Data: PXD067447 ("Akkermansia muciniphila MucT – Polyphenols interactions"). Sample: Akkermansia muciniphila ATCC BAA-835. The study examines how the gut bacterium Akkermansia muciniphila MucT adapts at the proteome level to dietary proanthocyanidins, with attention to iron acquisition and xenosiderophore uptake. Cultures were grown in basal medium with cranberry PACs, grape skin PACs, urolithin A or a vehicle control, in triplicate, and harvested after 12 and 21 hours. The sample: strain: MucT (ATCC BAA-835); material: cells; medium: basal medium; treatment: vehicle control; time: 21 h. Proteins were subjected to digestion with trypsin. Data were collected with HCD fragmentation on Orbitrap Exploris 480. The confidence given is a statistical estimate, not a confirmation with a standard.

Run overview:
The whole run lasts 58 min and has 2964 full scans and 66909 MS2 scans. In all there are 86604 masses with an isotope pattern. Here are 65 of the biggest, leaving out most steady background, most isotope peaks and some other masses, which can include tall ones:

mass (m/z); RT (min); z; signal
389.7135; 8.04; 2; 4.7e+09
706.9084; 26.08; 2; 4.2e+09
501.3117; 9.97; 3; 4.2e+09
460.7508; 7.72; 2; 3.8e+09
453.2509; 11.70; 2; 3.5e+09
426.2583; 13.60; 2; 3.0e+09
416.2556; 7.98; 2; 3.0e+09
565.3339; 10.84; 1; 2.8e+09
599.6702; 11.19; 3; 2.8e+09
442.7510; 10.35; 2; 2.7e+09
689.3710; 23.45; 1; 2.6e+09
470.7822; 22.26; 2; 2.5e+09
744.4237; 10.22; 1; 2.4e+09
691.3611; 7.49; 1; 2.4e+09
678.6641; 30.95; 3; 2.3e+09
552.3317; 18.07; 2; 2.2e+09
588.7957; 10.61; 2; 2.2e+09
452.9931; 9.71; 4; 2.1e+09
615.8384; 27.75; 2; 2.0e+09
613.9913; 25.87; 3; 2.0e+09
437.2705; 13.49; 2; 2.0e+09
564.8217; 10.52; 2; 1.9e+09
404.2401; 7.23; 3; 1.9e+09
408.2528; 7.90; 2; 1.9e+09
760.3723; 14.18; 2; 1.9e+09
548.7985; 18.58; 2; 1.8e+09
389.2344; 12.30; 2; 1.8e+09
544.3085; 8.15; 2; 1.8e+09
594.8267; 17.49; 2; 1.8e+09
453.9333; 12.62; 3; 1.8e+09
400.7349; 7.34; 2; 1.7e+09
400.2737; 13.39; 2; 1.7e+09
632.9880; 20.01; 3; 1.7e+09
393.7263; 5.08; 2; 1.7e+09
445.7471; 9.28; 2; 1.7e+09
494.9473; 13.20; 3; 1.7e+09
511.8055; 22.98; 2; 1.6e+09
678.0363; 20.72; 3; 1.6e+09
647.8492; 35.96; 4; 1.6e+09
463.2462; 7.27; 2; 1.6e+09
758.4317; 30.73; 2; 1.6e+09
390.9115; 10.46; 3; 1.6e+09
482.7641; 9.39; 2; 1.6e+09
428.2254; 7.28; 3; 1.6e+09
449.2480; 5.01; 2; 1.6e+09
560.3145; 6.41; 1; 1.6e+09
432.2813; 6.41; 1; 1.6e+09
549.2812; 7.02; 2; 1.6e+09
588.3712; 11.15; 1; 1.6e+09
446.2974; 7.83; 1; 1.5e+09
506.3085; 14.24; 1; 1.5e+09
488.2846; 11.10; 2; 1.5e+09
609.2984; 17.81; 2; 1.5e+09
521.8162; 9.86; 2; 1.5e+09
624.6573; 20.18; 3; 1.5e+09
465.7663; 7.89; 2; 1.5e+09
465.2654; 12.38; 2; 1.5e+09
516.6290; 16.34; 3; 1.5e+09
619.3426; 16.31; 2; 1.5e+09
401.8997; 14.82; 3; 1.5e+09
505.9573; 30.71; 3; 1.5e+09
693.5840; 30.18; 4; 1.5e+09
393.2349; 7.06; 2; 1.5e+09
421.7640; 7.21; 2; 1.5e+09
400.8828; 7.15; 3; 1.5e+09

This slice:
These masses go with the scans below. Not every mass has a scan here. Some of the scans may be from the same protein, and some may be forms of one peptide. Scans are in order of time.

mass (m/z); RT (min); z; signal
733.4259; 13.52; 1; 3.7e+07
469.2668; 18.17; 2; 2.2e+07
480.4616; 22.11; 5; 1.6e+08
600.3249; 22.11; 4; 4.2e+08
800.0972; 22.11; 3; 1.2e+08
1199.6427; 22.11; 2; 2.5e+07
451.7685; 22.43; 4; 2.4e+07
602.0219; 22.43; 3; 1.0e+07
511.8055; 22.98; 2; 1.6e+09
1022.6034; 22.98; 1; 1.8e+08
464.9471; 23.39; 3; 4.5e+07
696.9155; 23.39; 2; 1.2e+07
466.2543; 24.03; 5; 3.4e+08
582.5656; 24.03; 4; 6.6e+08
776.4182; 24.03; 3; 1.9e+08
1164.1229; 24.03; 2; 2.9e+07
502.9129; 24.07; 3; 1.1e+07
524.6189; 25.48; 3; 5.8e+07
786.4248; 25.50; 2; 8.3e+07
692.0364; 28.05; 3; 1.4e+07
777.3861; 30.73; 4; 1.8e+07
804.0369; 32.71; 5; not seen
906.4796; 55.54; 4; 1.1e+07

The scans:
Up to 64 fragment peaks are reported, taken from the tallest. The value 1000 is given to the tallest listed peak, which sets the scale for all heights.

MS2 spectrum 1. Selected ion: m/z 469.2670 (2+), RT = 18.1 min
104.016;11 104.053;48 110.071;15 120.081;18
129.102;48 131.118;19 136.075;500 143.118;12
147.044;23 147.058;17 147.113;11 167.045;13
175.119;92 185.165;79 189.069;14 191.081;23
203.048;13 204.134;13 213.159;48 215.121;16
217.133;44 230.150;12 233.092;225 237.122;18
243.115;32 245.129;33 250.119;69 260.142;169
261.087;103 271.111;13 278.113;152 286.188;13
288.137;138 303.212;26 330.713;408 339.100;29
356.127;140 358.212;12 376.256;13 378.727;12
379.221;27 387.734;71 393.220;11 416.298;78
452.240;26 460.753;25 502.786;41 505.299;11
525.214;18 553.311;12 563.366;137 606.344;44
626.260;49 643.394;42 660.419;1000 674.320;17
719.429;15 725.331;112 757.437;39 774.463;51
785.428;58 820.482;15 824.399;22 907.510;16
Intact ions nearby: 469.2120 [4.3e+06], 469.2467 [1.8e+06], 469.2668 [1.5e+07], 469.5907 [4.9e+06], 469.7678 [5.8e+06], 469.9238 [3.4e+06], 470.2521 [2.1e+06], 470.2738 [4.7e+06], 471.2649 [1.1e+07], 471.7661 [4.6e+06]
Identified fragments: y1 175.12 | y2 303.21 | y3 416.30 | y4 563.37 | y5 660.42 | y5++ 330.71 | y6 774.46 | y6++ 387.73 | b2 278.11 | y2-NH3 286.19 | y5-NH3 643.39 | y6-NH3 757.44 | y6-NH3++ 379.22 | b2-NH3 261.09 | a2 250.12 | precursor-NH3++ 460.75 | internal PF-CO 217.13 | internal PF 245.13 | internal PFL 358.21 | immonium F 120.08 | immonium Y 136.08
Interpretation: YNPFLKR (0.99)
Protein: Large ribosomal subunit protein bL33 (rpmG, B2ULP6)
Likely co-fragmented peptide: MGLTPSTITETKK, 3+, precursor 469.59. Ions: y1 147.11 | b2 189.07 | y3 376.26 | y4 505.30 | y5 606.34 | y6 719.43 | y7 820.48 | y8 907.51

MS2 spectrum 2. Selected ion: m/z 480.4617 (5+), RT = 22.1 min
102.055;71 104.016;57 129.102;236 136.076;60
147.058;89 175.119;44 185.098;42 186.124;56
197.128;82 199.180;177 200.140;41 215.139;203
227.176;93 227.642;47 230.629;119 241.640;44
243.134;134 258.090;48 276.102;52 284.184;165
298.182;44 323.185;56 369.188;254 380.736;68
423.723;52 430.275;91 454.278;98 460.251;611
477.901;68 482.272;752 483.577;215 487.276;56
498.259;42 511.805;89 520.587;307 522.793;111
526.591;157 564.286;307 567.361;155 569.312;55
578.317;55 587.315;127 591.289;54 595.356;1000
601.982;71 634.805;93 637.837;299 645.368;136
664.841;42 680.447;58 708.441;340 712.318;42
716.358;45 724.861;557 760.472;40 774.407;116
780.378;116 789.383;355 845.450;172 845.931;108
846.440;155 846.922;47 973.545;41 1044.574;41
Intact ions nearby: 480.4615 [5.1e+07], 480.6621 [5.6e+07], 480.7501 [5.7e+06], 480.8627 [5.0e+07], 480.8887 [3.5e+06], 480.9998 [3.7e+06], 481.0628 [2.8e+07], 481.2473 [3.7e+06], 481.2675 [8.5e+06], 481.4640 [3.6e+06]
Identified fragments: y1 175.12 | y4 460.25 | y4++ 230.63 | y6 645.37 | y6++ 323.19 | y7 774.41 | y8 845.45 | y9 973.55 | y9++ 487.28 | y10 1044.57 | y10++ 522.79 | y11++ 587.32 | y12++ 637.84 | y13++ 724.86 | y13+++ 483.58 | y14++ 789.38 | y14+++ 526.59 | y15++ 845.93 | y15+++ 564.29 | y16+++ 601.98 | b3 369.19 | b3++ 185.10 | b4 482.27 | b4++ 241.64 | b5 595.36 | b5++ 298.18 | b6 708.44 | y14-H2O++ 780.38 | a4 454.28 | a5 567.36 | a6 680.45 | internal GK 186.12 | internal II-CO 199.18 | internal AK 200.14 | internal LE-CO 215.14 | internal II 227.18 | internal LE 243.13 | internal C(pam)T-H2O 258.09 | internal C(pam)T 276.10 | immonium E 102.06 | y15++ isotope 846.44
Interpretation: PRDIIILEC(pam)TEAKAEGKPTSR (0.90)
Protein: Large ribosomal subunit protein bL33 (rpmG, B2ULP6)

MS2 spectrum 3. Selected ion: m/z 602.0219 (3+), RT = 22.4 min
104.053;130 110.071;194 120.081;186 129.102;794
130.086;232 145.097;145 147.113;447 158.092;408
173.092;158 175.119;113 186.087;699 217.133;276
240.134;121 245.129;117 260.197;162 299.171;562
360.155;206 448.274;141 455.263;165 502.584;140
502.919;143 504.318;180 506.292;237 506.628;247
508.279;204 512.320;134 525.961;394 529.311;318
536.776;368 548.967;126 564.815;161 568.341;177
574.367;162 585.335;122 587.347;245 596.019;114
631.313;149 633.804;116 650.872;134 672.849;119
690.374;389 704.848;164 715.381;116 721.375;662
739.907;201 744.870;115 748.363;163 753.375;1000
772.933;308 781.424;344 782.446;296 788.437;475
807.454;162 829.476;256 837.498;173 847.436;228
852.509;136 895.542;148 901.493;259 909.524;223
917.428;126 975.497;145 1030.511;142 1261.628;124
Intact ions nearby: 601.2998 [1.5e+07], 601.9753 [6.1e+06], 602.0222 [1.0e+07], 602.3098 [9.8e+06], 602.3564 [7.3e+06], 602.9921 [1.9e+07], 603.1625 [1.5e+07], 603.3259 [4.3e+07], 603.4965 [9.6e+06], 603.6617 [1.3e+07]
Identified fragments: y1 147.11 | y2 260.20 | y4 504.32 | y6 781.42 | y7 909.52 | y7++ 455.26 | y14+++ 568.34 | b7 782.45 | b8 895.54 | b8++ 448.27 | b9++ 512.32 | b11++ 650.87 | b13++ 772.93 | b14++ 829.48 | y1-H2O 129.10 | y1-NH3 130.09 | b10-NH3++ 585.34 | precursor-H2O+++ 596.02 | immonium F 120.08
Interpretation: TPGRLEKIKYNPFLK (0.90)
Protein: Large ribosomal subunit protein bL33 (rpmG, B2ULP6)
Likely co-fragmented peptide: NAIPFDTGSPM(ox)KPSGIR, 3+, precursor 601.97. Ions: y1 175.12 | b2 186.09 | b3 299.17 | y5 529.31 | y8 901.49 | y12 1261.63

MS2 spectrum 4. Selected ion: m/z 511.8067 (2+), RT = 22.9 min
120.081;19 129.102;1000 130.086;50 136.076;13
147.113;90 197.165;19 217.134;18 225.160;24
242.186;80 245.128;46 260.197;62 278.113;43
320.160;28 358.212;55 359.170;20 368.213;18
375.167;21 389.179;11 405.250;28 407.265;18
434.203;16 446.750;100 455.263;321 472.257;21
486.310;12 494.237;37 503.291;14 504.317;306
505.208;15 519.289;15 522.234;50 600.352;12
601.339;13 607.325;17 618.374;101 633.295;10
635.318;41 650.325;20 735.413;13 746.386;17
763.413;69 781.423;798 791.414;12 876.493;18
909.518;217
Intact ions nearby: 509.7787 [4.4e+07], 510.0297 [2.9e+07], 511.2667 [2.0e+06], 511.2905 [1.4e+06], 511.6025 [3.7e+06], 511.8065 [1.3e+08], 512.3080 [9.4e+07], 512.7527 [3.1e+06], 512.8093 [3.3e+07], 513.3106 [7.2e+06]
Against scan 3, this peptide measures about 781.45 Da lighter. Recurring here: scan 3's y1, y2, y4, y6, y7 and y7++.
Identified fragments: y1 147.11 | y2 260.20 | y3 407.27 | y4 504.32 | y6 781.42 | y7 909.52 | y7++ 455.26 | b2 242.19 | b3 405.25 | b4 519.29 | b6 763.41 | b7 876.49 | y1-H2O 129.10 | y1-NH3 130.09 | y4-H2O 486.31 | y5-NH3 601.34 | y7-NH3++ 446.75 | b2-NH3 225.16 | b6-NH3 746.39 | a6 735.41 | precursor-NH3++ 503.29 | internal PF-CO 217.13 | internal PF 245.13 | internal YN 278.11 | internal PFL 358.21 | internal NPF 359.17 | internal YNP 375.17 | internal NPFL 472.26 | internal YNPF 522.23 | immonium F 120.08 | immonium Y 136.08
Interpretation: IKYNPFLK (0.99)
Protein: Large ribosomal subunit protein bL33 (rpmG, B2ULP6)

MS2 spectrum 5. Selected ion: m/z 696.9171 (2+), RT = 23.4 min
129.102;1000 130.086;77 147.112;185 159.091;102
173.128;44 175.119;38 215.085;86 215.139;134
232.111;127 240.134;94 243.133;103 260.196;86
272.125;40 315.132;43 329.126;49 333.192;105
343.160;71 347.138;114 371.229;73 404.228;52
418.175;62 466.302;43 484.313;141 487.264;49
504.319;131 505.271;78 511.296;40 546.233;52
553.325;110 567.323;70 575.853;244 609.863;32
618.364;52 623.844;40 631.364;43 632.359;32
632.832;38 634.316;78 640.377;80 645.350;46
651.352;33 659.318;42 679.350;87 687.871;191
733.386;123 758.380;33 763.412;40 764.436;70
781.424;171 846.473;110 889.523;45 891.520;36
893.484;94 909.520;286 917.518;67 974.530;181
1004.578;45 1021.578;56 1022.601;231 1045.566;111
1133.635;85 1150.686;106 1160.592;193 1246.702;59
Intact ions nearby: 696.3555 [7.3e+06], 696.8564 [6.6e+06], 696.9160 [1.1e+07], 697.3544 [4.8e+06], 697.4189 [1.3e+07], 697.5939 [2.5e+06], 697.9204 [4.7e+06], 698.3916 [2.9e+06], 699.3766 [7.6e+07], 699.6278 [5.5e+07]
Compared with scan 4, this peptide measures about 370.22 Da heavier. Recurring here: that scan's y1, y2, y4, y6 and y7. Moved by the same mass, divided by the ion's charge: scan 4's b4 to 889.52 (b7 here), b6 to 1133.64 (b9 here), b7 to 1246.70 (b10 here), y7++ to 640.38 (y10++ here).
Identified fragments: y1 147.11 | y2 260.20 | y4 504.32 | y5 618.36 | y6 781.42 | y7 909.52 | y8 1022.60 | y9 1150.69 | y9++ 575.85 | y10++ 640.38 | b2 243.13 | b3 371.23 | b4 484.31 | b7 889.52 | b9 1133.64 | b9++ 567.32 | b10 1246.70 | y1-H2O 129.10 | y1-NH3 130.09 | y10-H2O++ 631.36 | b4-H2O 466.30 | a2 215.14
Interpretation: LEKIKYNPFLK (0.99)
Protein: Large ribosomal subunit protein bL33 (rpmG, B2ULP6)

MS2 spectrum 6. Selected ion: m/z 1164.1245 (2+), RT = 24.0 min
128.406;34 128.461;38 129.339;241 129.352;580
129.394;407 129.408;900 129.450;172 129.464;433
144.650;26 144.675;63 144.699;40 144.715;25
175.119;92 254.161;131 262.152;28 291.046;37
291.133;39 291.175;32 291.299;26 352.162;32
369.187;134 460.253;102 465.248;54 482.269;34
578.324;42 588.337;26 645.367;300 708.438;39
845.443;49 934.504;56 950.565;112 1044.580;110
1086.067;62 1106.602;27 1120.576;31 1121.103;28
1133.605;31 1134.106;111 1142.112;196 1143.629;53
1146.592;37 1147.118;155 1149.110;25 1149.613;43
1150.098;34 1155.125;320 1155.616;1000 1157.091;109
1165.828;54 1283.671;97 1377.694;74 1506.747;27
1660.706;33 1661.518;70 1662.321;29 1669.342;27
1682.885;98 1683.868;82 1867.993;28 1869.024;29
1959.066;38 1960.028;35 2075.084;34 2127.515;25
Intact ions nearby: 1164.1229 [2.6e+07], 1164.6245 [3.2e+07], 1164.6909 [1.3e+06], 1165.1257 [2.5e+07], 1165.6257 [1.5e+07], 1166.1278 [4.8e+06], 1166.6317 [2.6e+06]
Compared with scan 2, the neutral mass is about 71.04 Da lighter. The peaks in common include that scan's b3, b4, b6, y1, y4, y6, y8 and y10.
Identified fragments: y1 175.12 | y2 262.15 | y4 460.25 | y5 588.34 | y6 645.37 | y8 845.44 | y10 1044.58 | y13 1377.69 | y14 1506.75 | y18 1959.07 | b2 254.16 | b3 369.19 | b4 482.27 | b6 708.44 | b8 950.57 | b11 1283.67 | b15 1682.89 | b17 1867.99 | b17++ 934.50 | y20-H2O++ 1106.60 | b3-NH3 352.16 | b4-NH3 465.25 | b5-NH3 578.32 | precursor-H2O++ 1155.13 | precursor-NH3++ 1155.62
Interpretation: PRDIIILECTEAKAEGKPTSR (0.99)
Protein: Large ribosomal subunit protein bL33 (rpmG, B2ULP6)

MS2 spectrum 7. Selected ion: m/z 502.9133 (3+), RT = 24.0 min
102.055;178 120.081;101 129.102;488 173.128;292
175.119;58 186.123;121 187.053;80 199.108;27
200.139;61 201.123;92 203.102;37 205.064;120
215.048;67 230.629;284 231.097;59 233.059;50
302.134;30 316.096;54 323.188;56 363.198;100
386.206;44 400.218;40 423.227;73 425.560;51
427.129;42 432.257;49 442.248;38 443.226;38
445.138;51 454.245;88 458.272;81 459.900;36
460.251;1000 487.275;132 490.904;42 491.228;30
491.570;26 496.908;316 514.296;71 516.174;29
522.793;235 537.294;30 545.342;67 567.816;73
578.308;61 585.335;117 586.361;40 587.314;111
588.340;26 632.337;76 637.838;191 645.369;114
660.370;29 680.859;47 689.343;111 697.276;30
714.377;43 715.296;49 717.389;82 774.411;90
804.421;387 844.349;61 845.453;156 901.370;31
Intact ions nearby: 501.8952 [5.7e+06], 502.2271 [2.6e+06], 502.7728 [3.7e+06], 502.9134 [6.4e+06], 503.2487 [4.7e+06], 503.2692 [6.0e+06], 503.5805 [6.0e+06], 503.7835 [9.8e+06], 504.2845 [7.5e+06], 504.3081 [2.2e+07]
Against scan 6, this peptide measures about 820.52 Da lighter. The peaks in common include scan 6's y1, y4, y5, y6 and y8.
Identified fragments: y1 175.12 | y3 363.20 | y4 460.25 | y4++ 230.63 | y5 588.34 | y6 645.37 | y6++ 323.19 | y7 774.41 | y8 845.45 | y8++ 423.23 | y9++ 487.28 | y10++ 522.79 | y11++ 587.31 | y12++ 637.84 | y12+++ 425.56 | y13++ 689.34 | y13+++ 459.90 | b2 233.06 | y4-NH3 443.23 | y11-H2O++ 578.31 | b2-H2O 215.05 | b3-H2O 316.10 | b4-H2O 445.14 | b5-H2O 516.17 | b8-H2O 844.35 | b9-H2O 901.37 | a1 102.06 | a2 205.06 | precursor-H2O+++ 496.91 | internal GK 186.12 | internal PT 199.11 | internal AK 200.14 | internal TE-CO 203.10 | internal TE 231.10 | internal TEA 302.13 | internal KAEG 386.21 | internal EAKA 400.22
Interpretation: ECTEAKAEGKPTSR (0.99)
Protein: Large ribosomal subunit protein bL33 (rpmG, B2ULP6)

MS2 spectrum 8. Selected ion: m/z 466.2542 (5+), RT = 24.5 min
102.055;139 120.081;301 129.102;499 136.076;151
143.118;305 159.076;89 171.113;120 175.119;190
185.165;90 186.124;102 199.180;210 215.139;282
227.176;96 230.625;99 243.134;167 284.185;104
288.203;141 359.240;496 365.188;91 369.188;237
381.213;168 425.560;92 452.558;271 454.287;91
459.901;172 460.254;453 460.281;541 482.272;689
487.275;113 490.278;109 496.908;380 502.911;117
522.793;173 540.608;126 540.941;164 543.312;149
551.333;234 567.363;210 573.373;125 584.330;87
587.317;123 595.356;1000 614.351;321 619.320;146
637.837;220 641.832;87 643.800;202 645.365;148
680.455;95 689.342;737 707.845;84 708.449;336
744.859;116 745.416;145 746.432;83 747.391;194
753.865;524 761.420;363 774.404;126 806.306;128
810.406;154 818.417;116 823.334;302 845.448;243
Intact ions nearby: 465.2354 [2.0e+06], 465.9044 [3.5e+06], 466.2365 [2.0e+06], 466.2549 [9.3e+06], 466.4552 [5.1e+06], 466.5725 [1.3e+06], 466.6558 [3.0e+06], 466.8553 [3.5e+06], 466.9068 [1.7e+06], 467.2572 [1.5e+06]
Same neutral mass as scan 6, at another charge. The peaks in common include scan 6's b3, b4, y1, y4, y6 and y8.
Identified fragments: y1 175.12 | y4 460.25 | y6 645.37 | y7 774.40 | y8 845.45 | y9++ 487.28 | y10++ 522.79 | y11++ 587.32 | y12++ 637.84 | y12+++ 425.56 | y13++ 689.34 | y13+++ 459.90 | y14++ 753.87 | y14+++ 502.91 | y15++ 810.41 | y15+++ 540.61 | b3 369.19 | b4 482.27 | b5 595.36 | y14-H2O++ 744.86 | a5 567.36 | internal GK 186.12 | internal II-CO 199.18 | internal LE-CO 215.14 | internal II 227.18 | internal LE 243.13 | immonium E 102.06 | y15+++ isotope 540.94
Interpretation: PRDIIILECTEAKAEGKPTSR (0.99)
Protein: Large ribosomal subunit protein bL33 (rpmG, B2ULP6)

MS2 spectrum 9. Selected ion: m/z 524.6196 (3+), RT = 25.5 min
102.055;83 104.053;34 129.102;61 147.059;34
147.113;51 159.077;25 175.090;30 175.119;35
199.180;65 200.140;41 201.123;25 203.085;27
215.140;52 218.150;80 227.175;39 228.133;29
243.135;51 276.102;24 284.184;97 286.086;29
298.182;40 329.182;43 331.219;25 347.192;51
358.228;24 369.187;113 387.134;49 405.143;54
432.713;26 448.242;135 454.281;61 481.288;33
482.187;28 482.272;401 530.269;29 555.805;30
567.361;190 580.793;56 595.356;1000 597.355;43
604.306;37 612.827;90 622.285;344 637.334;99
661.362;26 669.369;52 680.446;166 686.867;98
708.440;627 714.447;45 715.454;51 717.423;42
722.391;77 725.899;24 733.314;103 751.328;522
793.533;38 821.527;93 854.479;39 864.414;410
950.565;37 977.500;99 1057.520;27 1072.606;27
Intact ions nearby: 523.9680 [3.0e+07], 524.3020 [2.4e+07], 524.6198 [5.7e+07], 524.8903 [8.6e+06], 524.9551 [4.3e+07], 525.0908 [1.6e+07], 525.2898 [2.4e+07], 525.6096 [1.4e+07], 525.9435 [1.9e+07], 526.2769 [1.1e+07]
Relative to scan 2, the neutral mass is about 826.44 Da lighter. Recurring here: that scan's b3, b4, b5, b5++ and b6. Moved by the same mass, divided by the ion's charge: that scan's y9 to 147.11 (y1 here), y15++ to 432.71 (y7++ here).
Identified fragments: y1 147.11 | y2 218.15 | y3 347.19 | y4 448.24 | y5 622.29 | y6 751.33 | y7 864.41 | y7++ 432.71 | y8 977.50 | b3 369.19 | b4 482.27 | b5 595.36 | b5++ 298.18 | b6 708.44 | b7 821.53 | b8 950.57 | y1-H2O 129.10 | y2-H2O 200.14 | y2-NH3 201.12 | y3-H2O 329.18 | y6-H2O 733.31 | a4 454.28 | a5 567.36 | a6 680.45 | a7 793.53 | internal II-CO 199.18 | internal LE-CO 215.14 | internal II 227.18 | internal LE 243.14 | internal C(pam)T 276.10 | internal EC(pam)T-H2O 387.13 | internal EC(pam)T 405.14 | immonium E 102.06
Interpretation: PRDIIILEC(pam)TEAK (0.90)
Protein: Large ribosomal subunit protein bL33 (rpmG, B2ULP6)

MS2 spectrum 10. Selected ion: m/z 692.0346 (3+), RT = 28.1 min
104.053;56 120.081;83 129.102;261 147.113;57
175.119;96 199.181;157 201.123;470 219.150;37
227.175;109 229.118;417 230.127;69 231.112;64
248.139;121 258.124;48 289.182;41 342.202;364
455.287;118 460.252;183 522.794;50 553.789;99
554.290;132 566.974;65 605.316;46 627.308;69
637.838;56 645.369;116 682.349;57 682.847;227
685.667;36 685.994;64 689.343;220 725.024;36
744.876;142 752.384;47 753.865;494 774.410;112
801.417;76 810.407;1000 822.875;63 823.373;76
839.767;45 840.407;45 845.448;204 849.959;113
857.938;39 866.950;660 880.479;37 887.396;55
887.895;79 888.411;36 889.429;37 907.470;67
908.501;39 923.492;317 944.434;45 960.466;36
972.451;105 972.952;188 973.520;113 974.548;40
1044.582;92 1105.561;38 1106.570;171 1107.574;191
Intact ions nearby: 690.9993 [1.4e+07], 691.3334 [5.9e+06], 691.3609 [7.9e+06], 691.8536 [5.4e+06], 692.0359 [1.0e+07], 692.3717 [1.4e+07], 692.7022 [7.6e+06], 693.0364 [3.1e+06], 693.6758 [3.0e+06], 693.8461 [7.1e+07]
Relative to scan 6, this peptide measures about 253.15 Da lighter. Recurring here: scan 6's y1, y4, y6, y8 and y10. Moved by the same mass: scan 6's b4 to 229.12 (b2 here), b6 to 455.29 (b4 here).
Identified fragments: y1 175.12 | y4 460.25 | y6 645.37 | y7 774.41 | y8 845.45 | y10 1044.58 | y10++ 522.79 | y12++ 637.84 | y13++ 689.34 | y14++ 753.87 | y15++ 810.41 | y16++ 866.95 | y17++ 923.49 | b2 229.12 | b3 342.20 | b4 455.29 | y16-H2O++ 857.94 | a2 201.12 | internal II-CO 199.18 | internal II 227.18
Interpretation: DIIILECTEAKAEGKPTSR (0.99)
Protein: Large ribosomal subunit protein bL33 (rpmG, B2ULP6)

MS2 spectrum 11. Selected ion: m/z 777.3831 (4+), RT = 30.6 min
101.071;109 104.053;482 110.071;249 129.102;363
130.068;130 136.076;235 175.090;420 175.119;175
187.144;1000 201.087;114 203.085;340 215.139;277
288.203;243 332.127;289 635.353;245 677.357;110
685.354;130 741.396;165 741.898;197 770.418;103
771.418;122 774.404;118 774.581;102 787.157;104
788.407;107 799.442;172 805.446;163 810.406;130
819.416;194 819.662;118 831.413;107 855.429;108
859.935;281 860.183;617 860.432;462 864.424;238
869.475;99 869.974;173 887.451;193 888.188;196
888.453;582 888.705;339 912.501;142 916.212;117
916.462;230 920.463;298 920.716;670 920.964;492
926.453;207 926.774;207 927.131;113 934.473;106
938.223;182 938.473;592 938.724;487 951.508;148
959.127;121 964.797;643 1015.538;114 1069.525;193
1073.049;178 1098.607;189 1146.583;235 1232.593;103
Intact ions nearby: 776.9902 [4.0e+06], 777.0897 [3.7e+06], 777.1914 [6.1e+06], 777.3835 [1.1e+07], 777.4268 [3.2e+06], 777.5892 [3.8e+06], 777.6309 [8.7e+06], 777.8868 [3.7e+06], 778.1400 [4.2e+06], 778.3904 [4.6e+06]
Identified fragments: y1 175.12 | y2 288.20 | y9 1069.53 | y10 1232.59 | y22+++ 864.42 | y24+++ 926.45 | y25+++ 964.80 | b2 215.14 | b16-H2O++ 860.43 | a2 187.14 | immonium H 110.07 | immonium Y 136.08
Interpretation: TIDSVYSTSLRELNASHYTEAEVHDLR (0.90)
Protein: AI-2E family transporter (Amuc_0120, B2ULS1)

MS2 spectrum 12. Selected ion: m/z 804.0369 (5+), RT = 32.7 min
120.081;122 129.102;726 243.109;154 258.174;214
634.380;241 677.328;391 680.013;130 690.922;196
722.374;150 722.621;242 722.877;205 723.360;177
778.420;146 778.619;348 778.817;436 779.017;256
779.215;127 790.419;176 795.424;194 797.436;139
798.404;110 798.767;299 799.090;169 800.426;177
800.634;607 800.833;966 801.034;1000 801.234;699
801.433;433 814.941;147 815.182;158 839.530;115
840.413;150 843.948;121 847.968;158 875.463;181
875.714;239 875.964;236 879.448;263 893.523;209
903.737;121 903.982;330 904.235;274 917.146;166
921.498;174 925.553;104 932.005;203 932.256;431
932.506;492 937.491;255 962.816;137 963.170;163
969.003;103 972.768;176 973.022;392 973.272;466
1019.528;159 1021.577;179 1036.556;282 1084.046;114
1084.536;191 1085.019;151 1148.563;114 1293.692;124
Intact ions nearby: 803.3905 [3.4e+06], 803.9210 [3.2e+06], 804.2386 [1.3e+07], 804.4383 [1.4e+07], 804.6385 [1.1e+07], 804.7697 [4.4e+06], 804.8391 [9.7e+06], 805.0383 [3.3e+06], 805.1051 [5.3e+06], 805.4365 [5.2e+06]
Identified fragments: nothing assigned
Interpretation: no peptide assigned

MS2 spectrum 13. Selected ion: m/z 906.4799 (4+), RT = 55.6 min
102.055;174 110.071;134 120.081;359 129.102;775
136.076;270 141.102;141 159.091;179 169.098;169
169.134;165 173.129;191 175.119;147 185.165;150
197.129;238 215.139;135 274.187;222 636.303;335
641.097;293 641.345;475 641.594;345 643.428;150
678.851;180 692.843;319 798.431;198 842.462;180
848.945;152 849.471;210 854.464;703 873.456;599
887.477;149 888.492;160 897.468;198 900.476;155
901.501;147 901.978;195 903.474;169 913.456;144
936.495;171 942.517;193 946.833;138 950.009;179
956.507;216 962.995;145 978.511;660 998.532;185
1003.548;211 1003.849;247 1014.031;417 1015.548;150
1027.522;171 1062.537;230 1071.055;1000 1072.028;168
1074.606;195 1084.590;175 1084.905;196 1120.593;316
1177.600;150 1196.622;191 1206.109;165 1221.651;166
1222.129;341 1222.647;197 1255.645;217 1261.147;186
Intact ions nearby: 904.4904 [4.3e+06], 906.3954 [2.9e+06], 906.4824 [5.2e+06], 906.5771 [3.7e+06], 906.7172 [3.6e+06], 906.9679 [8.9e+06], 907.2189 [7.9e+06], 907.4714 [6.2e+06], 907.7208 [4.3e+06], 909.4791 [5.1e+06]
Identified fragments: nothing assigned
Interpretation: unassigned

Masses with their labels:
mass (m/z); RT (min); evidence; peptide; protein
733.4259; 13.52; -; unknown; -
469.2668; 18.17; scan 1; YNPFLKR; rpmG
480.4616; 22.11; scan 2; PRDIIILEC(pam)TEAKAEGKPTSR; rpmG
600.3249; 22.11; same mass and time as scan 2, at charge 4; PRDIIILEC(pam)TEAKAEGKPTSR; rpmG
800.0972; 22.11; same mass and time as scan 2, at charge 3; PRDIIILEC(pam)TEAKAEGKPTSR; rpmG
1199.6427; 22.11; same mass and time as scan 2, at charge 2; PRDIIILEC(pam)TEAKAEGKPTSR; rpmG
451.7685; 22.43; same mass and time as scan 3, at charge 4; TPGRLEKIKYNPFLK; rpmG
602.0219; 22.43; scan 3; TPGRLEKIKYNPFLK; rpmG
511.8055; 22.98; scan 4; IKYNPFLK; rpmG
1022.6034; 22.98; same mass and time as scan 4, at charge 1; IKYNPFLK; rpmG
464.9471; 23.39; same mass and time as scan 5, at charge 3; LEKIKYNPFLK; rpmG
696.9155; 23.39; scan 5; LEKIKYNPFLK; rpmG
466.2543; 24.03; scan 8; PRDIIILECTEAKAEGKPTSR; rpmG
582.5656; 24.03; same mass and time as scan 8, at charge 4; PRDIIILECTEAKAEGKPTSR; rpmG
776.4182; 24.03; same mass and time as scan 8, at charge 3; PRDIIILECTEAKAEGKPTSR; rpmG
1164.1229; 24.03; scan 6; PRDIIILECTEAKAEGKPTSR; rpmG
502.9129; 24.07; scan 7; ECTEAKAEGKPTSR; rpmG
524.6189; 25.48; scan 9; PRDIIILEC(pam)TEAK; rpmG
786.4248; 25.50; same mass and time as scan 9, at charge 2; PRDIIILEC(pam)TEAK; rpmG
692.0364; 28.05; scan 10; DIIILECTEAKAEGKPTSR; rpmG
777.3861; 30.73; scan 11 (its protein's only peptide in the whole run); TIDSVYSTSLRELNASHYTEAEVHDLR; AI-2E family transporter (B2ULS1) (rests on one peptide)
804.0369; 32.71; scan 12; unknown; -
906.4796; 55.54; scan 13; unknown; -

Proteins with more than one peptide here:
- Scans 1, 2, 3, 4, 5, 6, 7, 8, 9 and 10: 8 peptides of Large ribosomal subunit protein bL33 (rpmG, B2ULP6). These scans cover residues 2-22 and 34-49 of its 57 residues.